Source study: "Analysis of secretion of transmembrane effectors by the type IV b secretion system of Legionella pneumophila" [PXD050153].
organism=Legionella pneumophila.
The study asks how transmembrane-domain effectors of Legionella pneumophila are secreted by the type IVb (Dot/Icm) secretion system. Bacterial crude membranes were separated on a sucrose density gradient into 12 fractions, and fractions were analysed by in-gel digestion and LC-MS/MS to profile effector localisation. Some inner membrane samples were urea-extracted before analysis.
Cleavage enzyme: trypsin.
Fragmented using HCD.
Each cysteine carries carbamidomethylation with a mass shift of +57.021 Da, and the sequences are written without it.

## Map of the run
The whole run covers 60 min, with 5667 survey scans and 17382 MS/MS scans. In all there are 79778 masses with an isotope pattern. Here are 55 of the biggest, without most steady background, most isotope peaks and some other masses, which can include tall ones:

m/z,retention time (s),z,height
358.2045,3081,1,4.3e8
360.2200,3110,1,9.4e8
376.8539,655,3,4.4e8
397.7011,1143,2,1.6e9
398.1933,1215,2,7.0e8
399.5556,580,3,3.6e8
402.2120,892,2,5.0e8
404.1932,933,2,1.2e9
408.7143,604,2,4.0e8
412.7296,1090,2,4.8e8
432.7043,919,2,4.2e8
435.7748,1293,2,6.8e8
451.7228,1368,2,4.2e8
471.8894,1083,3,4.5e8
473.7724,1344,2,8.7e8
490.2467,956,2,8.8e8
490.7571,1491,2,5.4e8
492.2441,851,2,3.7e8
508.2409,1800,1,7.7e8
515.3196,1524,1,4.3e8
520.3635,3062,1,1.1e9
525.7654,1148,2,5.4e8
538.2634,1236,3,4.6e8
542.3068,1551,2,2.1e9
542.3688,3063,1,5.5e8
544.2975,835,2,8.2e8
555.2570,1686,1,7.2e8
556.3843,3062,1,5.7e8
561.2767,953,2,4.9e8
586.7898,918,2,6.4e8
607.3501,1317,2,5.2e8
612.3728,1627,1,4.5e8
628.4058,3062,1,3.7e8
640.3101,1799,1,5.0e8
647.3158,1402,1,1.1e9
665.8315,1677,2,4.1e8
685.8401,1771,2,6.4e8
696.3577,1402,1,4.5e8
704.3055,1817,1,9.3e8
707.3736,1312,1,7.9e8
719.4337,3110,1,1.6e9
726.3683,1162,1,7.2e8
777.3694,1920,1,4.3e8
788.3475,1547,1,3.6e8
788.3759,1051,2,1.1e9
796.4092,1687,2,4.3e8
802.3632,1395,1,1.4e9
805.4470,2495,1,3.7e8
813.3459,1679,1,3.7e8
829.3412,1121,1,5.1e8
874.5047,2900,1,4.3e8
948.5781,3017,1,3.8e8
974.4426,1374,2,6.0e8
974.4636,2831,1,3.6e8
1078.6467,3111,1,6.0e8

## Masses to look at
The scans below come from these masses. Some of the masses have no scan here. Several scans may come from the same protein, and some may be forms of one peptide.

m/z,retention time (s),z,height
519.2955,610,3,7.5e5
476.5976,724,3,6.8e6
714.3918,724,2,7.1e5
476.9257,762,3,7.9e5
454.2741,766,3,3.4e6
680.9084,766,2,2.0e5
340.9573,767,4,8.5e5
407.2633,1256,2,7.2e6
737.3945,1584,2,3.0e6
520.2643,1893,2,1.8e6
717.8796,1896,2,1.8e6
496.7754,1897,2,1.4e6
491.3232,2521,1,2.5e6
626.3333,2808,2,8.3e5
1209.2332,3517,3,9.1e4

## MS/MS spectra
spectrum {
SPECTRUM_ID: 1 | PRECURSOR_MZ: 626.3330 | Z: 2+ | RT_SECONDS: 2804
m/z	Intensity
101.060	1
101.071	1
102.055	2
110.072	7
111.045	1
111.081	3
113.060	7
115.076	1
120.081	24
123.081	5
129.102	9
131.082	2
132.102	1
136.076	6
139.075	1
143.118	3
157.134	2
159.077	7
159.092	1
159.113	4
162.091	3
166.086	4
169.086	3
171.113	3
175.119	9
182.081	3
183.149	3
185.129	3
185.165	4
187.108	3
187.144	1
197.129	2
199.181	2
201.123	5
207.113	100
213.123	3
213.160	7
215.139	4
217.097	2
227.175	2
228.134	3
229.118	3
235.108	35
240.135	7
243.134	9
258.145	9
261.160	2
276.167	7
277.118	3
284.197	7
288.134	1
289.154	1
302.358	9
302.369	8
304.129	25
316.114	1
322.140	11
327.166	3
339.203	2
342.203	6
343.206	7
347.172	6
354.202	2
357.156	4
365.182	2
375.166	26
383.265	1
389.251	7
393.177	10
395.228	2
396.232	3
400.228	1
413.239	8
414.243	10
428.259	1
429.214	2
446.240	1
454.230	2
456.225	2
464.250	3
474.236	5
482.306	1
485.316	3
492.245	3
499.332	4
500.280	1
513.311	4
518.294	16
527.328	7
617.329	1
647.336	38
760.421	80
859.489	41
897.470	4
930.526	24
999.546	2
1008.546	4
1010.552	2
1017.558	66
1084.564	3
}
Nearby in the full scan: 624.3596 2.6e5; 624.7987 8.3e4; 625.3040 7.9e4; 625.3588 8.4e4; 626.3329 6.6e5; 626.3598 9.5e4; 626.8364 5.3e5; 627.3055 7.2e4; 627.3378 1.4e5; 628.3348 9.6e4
Marked peaks:
175.119  y1
276.167  y2
389.251  y3
518.294  y4
647.336  y5
760.421  y6
859.489  y7
930.526  y8
1017.558  y9
235.108  b2
322.140  b3
393.177  b4
492.245  b5
500.280  y4-H2O
999.546  y9-H2O
217.097  b2-H2O
304.129  b3-H2O
375.166  b4-H2O
474.236  b5-H2O
207.113  a2
365.182  a4
464.250  a5
617.329  prec-H2O²⁺
131.082  SA-CO internal
143.118  AV-CO internal
159.077  SA internal
171.113  AV internal
185.165  VL-CO internal
187.144  LT-CO internal
197.129  LT-H2O internal
213.160  VL internal
215.139  LT internal
240.135  SAV-H2O internal
243.134  LE internal
258.145  SAV internal
284.197  AVL internal
342.203  VLE internal
413.239  AVLE internal
102.055  E immonium
120.081  F immonium
Call: SFSAVLEELTR
Certainty: 0.99
Protein: Uncharacterized protein (lpg0771, Q5ZXG0)

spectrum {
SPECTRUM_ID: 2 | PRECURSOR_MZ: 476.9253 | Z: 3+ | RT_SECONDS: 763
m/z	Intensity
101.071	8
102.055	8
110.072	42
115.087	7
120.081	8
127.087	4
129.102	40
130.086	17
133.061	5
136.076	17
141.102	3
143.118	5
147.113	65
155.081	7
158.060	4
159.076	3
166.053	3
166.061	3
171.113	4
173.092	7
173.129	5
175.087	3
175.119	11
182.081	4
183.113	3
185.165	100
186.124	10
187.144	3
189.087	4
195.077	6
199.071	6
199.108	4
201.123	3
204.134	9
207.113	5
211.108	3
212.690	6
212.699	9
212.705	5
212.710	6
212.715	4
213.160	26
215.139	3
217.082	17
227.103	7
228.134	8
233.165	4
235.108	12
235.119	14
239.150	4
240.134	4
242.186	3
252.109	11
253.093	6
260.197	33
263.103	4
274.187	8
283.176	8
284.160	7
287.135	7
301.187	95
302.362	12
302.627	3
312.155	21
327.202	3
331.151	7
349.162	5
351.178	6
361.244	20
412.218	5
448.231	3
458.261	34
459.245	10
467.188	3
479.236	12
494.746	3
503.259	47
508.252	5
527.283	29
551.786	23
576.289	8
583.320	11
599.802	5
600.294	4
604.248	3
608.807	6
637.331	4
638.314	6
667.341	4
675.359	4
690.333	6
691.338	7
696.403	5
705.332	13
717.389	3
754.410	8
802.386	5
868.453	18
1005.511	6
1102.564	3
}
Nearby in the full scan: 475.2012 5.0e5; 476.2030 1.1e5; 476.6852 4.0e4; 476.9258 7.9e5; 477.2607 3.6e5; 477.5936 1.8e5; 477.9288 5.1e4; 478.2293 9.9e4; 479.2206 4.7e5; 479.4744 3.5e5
Marked peaks:
147.113  y1
204.134  y2
301.187  y3
527.283  y5
754.410  y7
868.453  y8
1005.511  y9
503.259  y9²⁺
1102.564  y10
551.786  y10²⁺
608.807  y11²⁺
213.160  b2
327.202  b3
675.359  b6
129.102  y1-H2O
130.086  y1-NH3
186.124  y2-H2O
283.176  y3-H2O
284.160  y3-NH3
412.218  y4-H2O
638.314  y6-NH3
494.746  y9-NH3²⁺
600.294  y11-NH3²⁺
185.165  a2
127.087  PG-CO internal
155.081  PG internal
199.108  PQ[+0.9840]-CO internal
227.103  PQ[+0.9840] internal
228.134  IN internal
235.119  PH internal
252.109  HN internal
349.162  NPH internal
351.178  HNV internal
448.231  PHNV internal
479.236  HNVQ internal
576.289  PHNVQ internal
101.071  Q immonium
110.072  H immonium
Call: VINPHNVQPQ[+0.9840]PGK
Certainty: 0.98
Protein: 1-acyl-sn-glycerol-3-phosphate acyltransferase (C3928_03415, A0A2S6F637)

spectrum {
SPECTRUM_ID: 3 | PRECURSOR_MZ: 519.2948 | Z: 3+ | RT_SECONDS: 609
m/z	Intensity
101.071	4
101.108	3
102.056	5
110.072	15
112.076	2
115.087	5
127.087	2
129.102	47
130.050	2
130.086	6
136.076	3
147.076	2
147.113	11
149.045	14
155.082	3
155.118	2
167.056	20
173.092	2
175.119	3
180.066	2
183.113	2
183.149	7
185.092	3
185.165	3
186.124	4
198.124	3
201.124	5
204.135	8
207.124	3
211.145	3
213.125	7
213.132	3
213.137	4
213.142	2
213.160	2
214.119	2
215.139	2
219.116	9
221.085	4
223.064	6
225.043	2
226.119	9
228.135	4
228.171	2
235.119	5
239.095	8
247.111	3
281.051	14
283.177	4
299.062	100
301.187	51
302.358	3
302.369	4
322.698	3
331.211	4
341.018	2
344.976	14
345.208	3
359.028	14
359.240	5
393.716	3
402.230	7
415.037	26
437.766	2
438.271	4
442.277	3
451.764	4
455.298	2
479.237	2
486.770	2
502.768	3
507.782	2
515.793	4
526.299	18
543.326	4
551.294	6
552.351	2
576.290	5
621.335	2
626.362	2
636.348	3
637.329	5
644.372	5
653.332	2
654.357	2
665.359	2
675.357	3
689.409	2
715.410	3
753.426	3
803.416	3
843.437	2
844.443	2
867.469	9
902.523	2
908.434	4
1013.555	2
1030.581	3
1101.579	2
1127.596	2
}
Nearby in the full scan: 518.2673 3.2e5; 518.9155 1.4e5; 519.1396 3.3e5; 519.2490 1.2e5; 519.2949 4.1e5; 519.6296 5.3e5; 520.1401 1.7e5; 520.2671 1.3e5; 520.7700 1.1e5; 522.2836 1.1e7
Relative to scan 2, this peptide measures about 127.11 Da heavier. The peaks in common include scan 2's y1, y2 and y3.
Marked peaks:
147.113  y1
204.135  y2
301.187  y3
526.299  y5
654.357  y6
753.426  y7
867.469  y8
502.768  y9²⁺
1101.579  y10
551.294  y10²⁺
228.171  b2
455.298  b4
552.351  b5
689.409  b6
345.208  b6²⁺
402.230  b7²⁺
902.523  b8
451.764  b8²⁺
1030.581  b9
515.793  b9²⁺
129.102  y1-H2O
130.086  y1-NH3
186.124  y2-H2O
283.177  y3-H2O
637.329  y6-NH3
211.145  b2-NH3
438.271  b4-NH3
393.716  b7-NH3²⁺
1013.555  b9-NH3
101.108  a1
479.237  HNVQ internal
576.290  PHNVQ internal
101.071  Q immonium
110.072  H immonium
Call: KVINPHNVQPQPGK
Certainty: 0.99
Protein: 1-acyl-sn-glycerol-3-phosphate acyltransferase (C3928_03415, A0A2S6F637)

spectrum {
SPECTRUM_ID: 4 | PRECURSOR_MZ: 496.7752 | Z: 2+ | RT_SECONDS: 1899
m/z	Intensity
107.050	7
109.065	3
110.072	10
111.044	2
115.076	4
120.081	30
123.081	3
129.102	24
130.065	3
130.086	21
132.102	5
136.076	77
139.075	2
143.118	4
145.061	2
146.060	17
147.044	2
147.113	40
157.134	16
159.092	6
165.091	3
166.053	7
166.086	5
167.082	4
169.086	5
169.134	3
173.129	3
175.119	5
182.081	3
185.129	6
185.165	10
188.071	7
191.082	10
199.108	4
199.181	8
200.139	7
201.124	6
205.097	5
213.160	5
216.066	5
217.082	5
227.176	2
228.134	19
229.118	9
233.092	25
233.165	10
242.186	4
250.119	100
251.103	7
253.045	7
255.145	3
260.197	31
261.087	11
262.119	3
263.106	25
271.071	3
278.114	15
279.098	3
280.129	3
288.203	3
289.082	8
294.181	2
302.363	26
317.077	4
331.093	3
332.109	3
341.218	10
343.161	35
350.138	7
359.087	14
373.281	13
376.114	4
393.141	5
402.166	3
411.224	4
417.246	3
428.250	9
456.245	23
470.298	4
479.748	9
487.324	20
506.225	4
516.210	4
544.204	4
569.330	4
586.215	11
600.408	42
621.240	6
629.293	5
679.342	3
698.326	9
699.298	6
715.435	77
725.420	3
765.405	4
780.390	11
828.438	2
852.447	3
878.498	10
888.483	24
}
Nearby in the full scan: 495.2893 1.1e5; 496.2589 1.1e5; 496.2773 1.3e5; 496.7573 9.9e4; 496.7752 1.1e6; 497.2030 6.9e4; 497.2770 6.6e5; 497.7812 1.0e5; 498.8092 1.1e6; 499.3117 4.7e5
Marked peaks:
147.113  y1
260.197  y2
373.281  y3
487.324  y4
600.408  y5
715.435  y6
878.498  y7
278.114  b2
393.141  b3
506.225  b4
129.102  y1-H2O
130.086  y1-NH3
242.186  y2-H2O
470.298  y4-NH3
261.087  b2-NH3
376.114  b3-NH3
250.119  a2
199.181  IL-CO internal
200.139  LN-CO internal
201.124  DL-CO internal
227.176  IL internal
228.134  LN internal
229.118  DL internal
251.103  YD-CO internal
279.098  YD internal
341.218  LNI internal
343.161  DLN internal
456.245  DLNI internal
136.076  Y immonium
Call: NYDLNILK
Certainty: 0.99
Protein: Uncharacterized protein (lpg0771, Q5ZXG0)

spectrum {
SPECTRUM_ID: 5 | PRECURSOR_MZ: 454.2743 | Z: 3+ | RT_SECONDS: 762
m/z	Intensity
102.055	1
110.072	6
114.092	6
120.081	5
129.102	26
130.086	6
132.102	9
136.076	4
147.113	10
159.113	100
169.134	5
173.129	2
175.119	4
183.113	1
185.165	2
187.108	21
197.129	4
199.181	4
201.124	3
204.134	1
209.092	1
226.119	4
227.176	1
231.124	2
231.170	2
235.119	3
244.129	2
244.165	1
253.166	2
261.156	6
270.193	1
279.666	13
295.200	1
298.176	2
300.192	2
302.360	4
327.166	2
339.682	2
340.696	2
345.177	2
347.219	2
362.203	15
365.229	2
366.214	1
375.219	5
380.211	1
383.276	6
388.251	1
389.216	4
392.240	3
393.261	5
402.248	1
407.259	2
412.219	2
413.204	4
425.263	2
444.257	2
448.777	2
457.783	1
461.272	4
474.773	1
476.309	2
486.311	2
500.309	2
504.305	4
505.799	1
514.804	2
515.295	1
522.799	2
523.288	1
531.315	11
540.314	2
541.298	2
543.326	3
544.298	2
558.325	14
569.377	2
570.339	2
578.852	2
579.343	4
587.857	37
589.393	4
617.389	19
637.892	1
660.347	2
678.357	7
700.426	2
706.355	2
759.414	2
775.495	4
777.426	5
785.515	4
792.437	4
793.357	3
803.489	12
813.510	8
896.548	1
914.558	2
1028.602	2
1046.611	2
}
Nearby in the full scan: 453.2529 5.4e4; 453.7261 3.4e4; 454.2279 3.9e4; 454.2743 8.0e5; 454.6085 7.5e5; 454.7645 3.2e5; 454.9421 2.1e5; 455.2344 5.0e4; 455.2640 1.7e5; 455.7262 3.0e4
Marked peaks:
147.113  y1
261.156  y2
362.203  y3
461.272  y4
558.325  y5
279.666  y5²⁺
792.437  y7
474.773  y8²⁺
531.315  y9²⁺
587.857  y10²⁺
392.240  y10³⁺
425.263  y11³⁺
187.108  b2
300.192  b3
569.377  b5
803.489  b7
402.248  b7²⁺
500.309  b9²⁺
129.102  y1-H2O
130.086  y1-NH3
244.129  y2-NH3
345.177  y3-NH3
540.314  y5-H2O
541.298  y5-NH3
678.357  y6-NH3
339.682  y6-NH3²⁺
522.799  y9-NH3²⁺
578.852  y10-H2O²⁺
579.343  y10-NH3²⁺
159.113  a2
775.495  a7
169.134  PV-CO internal
173.129  VT-CO internal
183.113  VT-H2O internal
197.129  PV internal
199.181  II-CO internal
201.124  VT internal
227.176  II internal
235.119  PH internal
270.193  IR internal
298.176  PVT internal
383.276  IIR internal
412.219  PVTN internal
504.305  IRPH internal
110.072  H immonium
Call: SVIIRPHPVTNK
Certainty: 0.99
Protein: Uncharacterized protein (lpg0771, Q5ZXG0)

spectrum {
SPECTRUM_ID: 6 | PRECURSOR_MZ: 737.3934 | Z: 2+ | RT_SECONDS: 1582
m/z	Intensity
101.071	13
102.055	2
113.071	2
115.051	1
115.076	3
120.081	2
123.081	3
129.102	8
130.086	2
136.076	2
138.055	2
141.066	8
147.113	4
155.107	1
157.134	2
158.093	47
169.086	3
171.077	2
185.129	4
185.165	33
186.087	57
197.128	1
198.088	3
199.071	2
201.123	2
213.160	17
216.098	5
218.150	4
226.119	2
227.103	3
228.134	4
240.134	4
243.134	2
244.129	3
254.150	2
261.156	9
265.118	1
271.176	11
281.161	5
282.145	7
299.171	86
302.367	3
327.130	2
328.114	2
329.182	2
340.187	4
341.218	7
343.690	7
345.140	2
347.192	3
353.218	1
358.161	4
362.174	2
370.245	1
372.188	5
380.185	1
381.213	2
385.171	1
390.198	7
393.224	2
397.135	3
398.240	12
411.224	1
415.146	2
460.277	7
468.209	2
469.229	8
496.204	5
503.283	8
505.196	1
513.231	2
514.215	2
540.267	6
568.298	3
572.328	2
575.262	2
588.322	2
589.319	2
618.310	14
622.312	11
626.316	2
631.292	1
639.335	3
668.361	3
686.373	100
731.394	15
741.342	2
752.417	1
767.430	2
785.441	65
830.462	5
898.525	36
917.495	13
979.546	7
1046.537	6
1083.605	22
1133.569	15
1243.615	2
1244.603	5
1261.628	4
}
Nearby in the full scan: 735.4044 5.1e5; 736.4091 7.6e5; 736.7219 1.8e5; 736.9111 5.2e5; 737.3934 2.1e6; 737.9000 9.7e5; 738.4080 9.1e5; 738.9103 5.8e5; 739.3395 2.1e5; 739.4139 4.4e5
Marked peaks:
147.113  y1
261.156  y2
390.198  y3
503.283  y4
618.310  y5
731.394  y6
830.462  y7
917.495  y8
1046.537  y9
1133.569  y10
1261.628  y11
213.160  b2
341.218  b3
129.102  y1-H2O
130.086  y1-NH3
244.129  y2-NH3
372.188  y3-H2O
1243.615  y11-H2O
1244.603  y11-NH3
622.312  y11-H2O²⁺
411.224  b4-NH3
540.267  b5-NH3
626.316  b6-H2O
185.165  a2
327.130  QSE-H2O internal
345.140  QSE internal
358.161  DIE internal
101.071  Q immonium
102.055  E immonium
Call: LVQSESVIDIENK
Certainty: 0.99
Protein: Uncharacterized protein (lpg0771, Q5ZXG0)

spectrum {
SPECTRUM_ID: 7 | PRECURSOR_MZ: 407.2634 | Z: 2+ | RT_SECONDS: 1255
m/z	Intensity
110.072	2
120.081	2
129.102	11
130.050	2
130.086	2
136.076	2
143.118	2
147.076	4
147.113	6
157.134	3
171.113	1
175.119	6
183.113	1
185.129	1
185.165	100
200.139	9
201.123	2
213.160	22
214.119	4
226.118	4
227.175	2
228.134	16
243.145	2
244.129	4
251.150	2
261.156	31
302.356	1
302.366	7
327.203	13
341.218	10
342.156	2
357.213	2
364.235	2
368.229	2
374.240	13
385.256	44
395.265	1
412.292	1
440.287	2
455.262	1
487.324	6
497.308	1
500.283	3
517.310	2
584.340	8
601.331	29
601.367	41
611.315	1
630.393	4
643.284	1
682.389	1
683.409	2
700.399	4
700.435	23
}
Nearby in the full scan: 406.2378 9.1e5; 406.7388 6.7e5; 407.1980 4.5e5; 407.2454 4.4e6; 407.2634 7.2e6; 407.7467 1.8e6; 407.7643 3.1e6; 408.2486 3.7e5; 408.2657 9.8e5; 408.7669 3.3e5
Marked peaks:
147.113  y1
261.156  y2
374.240  y3
487.324  y4
601.367  y5
700.435  y6
213.160  b2
327.203  b3
440.287  b4
129.102  y1-H2O
130.086  y1-NH3
243.145  y2-H2O
244.129  y2-NH3
357.213  y3-NH3
584.340  y5-NH3
683.409  y6-NH3
185.165  a2
412.292  a4
200.139  NL-CO internal
214.119  VN internal
227.175  LI internal
228.134  NL internal
341.218  NLI internal
455.262  NLIN internal
Call: IVNLINK
Certainty: 0.98
Protein: Uncharacterized protein (lpg0771, Q5ZXG0)

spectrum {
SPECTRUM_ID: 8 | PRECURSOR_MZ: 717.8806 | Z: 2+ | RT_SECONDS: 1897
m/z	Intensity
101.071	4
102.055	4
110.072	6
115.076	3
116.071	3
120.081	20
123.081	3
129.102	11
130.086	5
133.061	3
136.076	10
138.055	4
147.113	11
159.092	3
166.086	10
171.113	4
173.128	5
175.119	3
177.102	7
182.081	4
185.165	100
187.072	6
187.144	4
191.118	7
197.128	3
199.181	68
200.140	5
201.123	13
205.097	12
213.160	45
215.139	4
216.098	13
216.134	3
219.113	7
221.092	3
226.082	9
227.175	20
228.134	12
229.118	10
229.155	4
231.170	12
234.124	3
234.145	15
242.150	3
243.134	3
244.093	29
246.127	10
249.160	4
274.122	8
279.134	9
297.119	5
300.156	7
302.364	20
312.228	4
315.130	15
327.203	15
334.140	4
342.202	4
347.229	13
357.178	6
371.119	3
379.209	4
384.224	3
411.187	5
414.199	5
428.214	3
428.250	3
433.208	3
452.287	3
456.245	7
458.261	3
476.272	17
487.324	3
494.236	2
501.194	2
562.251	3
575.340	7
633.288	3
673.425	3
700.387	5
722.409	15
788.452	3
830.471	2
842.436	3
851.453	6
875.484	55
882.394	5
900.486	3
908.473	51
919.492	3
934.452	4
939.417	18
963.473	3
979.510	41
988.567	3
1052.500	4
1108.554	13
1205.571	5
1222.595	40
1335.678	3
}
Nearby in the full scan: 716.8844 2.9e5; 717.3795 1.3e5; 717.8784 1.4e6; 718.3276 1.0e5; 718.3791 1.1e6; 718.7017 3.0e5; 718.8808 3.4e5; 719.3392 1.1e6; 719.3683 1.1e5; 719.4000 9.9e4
Marked peaks:
147.113  y1
234.145  y2
347.229  y3
476.272  y4
575.340  y5
722.409  y6
851.453  y7
908.473  y8
979.510  y9
1108.554  y10
1222.595  y11
1335.678  y12
213.160  b2
327.203  b3
456.245  b4
129.102  y1-H2O
130.086  y1-NH3
216.134  y2-H2O
458.261  y4-H2O
1205.571  y11-NH3
185.165  a2
428.250  a4
173.128  LS-CO internal
187.072  GE internal
200.140  IN-CO internal
201.123  LS internal
215.139  EL-CO internal
216.098  NE-CO internal
226.082  NE-H2O internal
228.134  IN internal
229.118  VE internal
243.134  EL internal
244.093  NE internal
297.119  NEA-H2O internal
315.130  NEA internal
334.140  GEF internal
342.202  VEL internal
357.178  INE internal
428.214  INEA internal
433.208  GEFV internal
102.055  E immonium
120.081  F immonium
Call: VINEAGEFVELSK
Certainty: 0.99
Protein: Uncharacterized protein (lpg0771, Q5ZXG0)

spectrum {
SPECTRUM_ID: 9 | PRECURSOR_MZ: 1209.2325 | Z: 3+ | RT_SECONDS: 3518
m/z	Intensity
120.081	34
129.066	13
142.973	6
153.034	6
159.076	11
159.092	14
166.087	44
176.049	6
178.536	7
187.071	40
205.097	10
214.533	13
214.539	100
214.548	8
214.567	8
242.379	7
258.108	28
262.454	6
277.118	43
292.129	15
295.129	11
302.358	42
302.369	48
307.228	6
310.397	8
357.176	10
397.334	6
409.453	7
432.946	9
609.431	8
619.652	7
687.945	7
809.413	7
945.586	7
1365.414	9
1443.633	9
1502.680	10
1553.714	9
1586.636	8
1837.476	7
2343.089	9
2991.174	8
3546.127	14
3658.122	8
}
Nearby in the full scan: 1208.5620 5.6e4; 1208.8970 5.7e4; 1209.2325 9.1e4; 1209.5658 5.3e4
Marked peaks: no ion series assigned
Call: unknown

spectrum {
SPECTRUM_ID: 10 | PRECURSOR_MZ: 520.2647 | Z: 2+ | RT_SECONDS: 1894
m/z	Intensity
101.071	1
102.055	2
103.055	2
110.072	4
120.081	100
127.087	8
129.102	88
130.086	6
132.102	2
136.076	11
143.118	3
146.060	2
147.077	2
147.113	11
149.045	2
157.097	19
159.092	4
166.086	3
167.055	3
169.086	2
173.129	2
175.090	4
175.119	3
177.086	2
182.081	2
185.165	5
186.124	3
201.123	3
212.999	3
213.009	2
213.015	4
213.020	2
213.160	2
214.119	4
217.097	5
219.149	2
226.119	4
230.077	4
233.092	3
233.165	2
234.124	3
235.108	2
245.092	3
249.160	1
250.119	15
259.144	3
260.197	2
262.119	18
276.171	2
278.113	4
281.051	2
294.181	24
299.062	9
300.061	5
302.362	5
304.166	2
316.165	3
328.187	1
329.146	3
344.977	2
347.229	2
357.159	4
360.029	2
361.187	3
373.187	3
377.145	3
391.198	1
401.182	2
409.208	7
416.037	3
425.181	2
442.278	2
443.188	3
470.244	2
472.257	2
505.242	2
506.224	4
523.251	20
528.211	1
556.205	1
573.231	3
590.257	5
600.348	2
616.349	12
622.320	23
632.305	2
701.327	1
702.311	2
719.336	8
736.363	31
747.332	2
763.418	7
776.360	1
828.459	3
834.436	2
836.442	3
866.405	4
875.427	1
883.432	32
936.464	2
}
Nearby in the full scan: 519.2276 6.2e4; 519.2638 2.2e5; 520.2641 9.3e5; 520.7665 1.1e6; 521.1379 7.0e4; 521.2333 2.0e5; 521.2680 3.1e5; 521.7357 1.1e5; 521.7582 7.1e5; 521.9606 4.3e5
Marked peaks:
147.113  y1
294.181  y2
409.208  y3
523.251  y4
622.320  y5
736.363  y6
883.432  y7
157.097  b2
304.166  b3
130.086  y1-NH3
391.198  y3-H2O
505.242  y4-H2O
506.224  y4-NH3
719.336  y6-NH3
866.405  y7-NH3
401.182  b4-NH3
129.102  a2
276.171  a3
186.124  NV-CO internal
214.119  NV internal
230.077  ND internal
234.124  FN-CO internal
262.119  FN internal
329.146  VND internal
361.187  VFN internal
377.145  NDF internal
443.188  NVND internal
120.081  F immonium
Call: GVFNVNDFK
Certainty: 0.99
Protein: Uncharacterized protein (lpg0771, Q5ZXG0)

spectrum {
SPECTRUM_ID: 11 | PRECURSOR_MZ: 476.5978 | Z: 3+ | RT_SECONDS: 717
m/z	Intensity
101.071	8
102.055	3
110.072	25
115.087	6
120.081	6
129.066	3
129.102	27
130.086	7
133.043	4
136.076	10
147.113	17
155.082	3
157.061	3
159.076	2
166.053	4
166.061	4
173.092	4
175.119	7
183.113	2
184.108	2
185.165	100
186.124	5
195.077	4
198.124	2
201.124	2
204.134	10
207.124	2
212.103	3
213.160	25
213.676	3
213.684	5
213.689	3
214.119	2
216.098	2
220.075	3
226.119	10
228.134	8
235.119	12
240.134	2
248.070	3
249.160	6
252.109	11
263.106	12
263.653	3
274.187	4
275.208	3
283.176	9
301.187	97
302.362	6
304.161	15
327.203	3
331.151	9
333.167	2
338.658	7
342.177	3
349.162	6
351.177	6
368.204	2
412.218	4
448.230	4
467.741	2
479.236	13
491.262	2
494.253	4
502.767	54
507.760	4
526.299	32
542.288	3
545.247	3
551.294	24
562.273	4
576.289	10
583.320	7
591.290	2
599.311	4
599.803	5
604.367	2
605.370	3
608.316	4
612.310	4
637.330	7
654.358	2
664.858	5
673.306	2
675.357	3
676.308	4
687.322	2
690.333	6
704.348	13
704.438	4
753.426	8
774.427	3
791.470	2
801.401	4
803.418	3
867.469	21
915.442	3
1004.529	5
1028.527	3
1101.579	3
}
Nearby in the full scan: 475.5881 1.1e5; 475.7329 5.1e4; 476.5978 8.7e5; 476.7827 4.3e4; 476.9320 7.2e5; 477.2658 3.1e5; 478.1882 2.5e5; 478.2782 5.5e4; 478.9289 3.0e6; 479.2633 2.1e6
Relative to scan 2, the neutral mass is about 0.98 Da lighter. The peaks in common include scan 2's b2, b3, b6, y1, y2 and y3. Shifted by that mass, divided by the ion's charge: that scan's y5 to 526.299, y7 to 753.426, y8 to 867.469, y9 to 1004.529, y9²⁺ to 502.767.
Marked peaks:
147.113  y1
204.134  y2
301.187  y3
526.299  y5
263.653  y5²⁺
654.358  y6
753.426  y7
867.469  y8
1004.529  y9
502.767  y9²⁺
1101.579  y10
551.294  y10²⁺
608.316  y11²⁺
664.858  y12²⁺
213.160  b2
327.203  b3
675.357  b6
774.427  b7
129.102  y1-H2O
130.086  y1-NH3
186.124  y2-H2O
283.176  y3-H2O
412.218  y4-NH3
637.330  y6-NH3
494.253  y9-NH3²⁺
599.803  y11-NH3²⁺
185.165  a2
155.082  PG internal
184.108  NP-CO internal
198.124  QP-CO internal
207.124  PH-CO internal
212.103  NP internal
214.119  NV internal
226.119  QP internal
228.134  IN internal
235.119  PH internal
252.109  HN internal
342.177  NVQ internal
349.162  NPH internal
351.177  HNV internal
448.230  PHNV internal
479.236  HNVQ internal
576.289  PHNVQ internal
101.071  Q immonium
110.072  H immonium
Call: VINPHNVQPQPGK
Certainty: 0.99
Protein: 1-acyl-sn-glycerol-3-phosphate acyltransferase (C3928_03415, A0A2S6F637)

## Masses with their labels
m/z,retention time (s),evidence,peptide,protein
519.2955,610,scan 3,KVINPHNVQPQPGK,1-acyl-sn-glycerol-3-phosphate acyltransferase (A0A2S6F637)
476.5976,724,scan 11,VINPHNVQPQPGK,1-acyl-sn-glycerol-3-phosphate acyltransferase (A0A2S6F637)
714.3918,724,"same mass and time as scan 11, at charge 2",VINPHNVQPQPGK,1-acyl-sn-glycerol-3-phosphate acyltransferase (A0A2S6F637)
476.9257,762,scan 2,VINPHNVQPQ[+0.9840]PGK,1-acyl-sn-glycerol-3-phosphate acyltransferase (A0A2S6F637)
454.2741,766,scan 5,SVIIRPHPVTNK,Uncharacterized protein (Q5ZXG0)
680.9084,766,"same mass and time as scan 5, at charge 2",SVIIRPHPVTNK,Uncharacterized protein (Q5ZXG0)
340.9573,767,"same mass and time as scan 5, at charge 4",SVIIRPHPVTNK,Uncharacterized protein (Q5ZXG0)
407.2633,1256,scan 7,IVNLINK,Uncharacterized protein (Q5ZXG0)
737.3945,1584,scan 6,LVQSESVIDIENK,Uncharacterized protein (Q5ZXG0)
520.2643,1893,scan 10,GVFNVNDFK,Uncharacterized protein (Q5ZXG0)
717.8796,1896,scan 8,VINEAGEFVELSK,Uncharacterized protein (Q5ZXG0)
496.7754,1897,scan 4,NYDLNILK,Uncharacterized protein (Q5ZXG0)
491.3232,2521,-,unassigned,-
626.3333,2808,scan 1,SFSAVLEELTR,Uncharacterized protein (Q5ZXG0)
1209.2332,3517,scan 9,unassigned,-

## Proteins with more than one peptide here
- Scans 1, 4, 5, 6, 7, 8 and 10: 7 peptides of Uncharacterized protein (lpg0771, Q5ZXG0). These scans cover residues 11-23, 407-418, 484-503 and 533-560 of its 564 residues.
- Scans 2, 3 and 11: 2 peptides of 1-acyl-sn-glycerol-3-phosphate acyltransferase (C3928_03415, A0A2S6F637). These scans cover residues 74-87 of its 257 residues.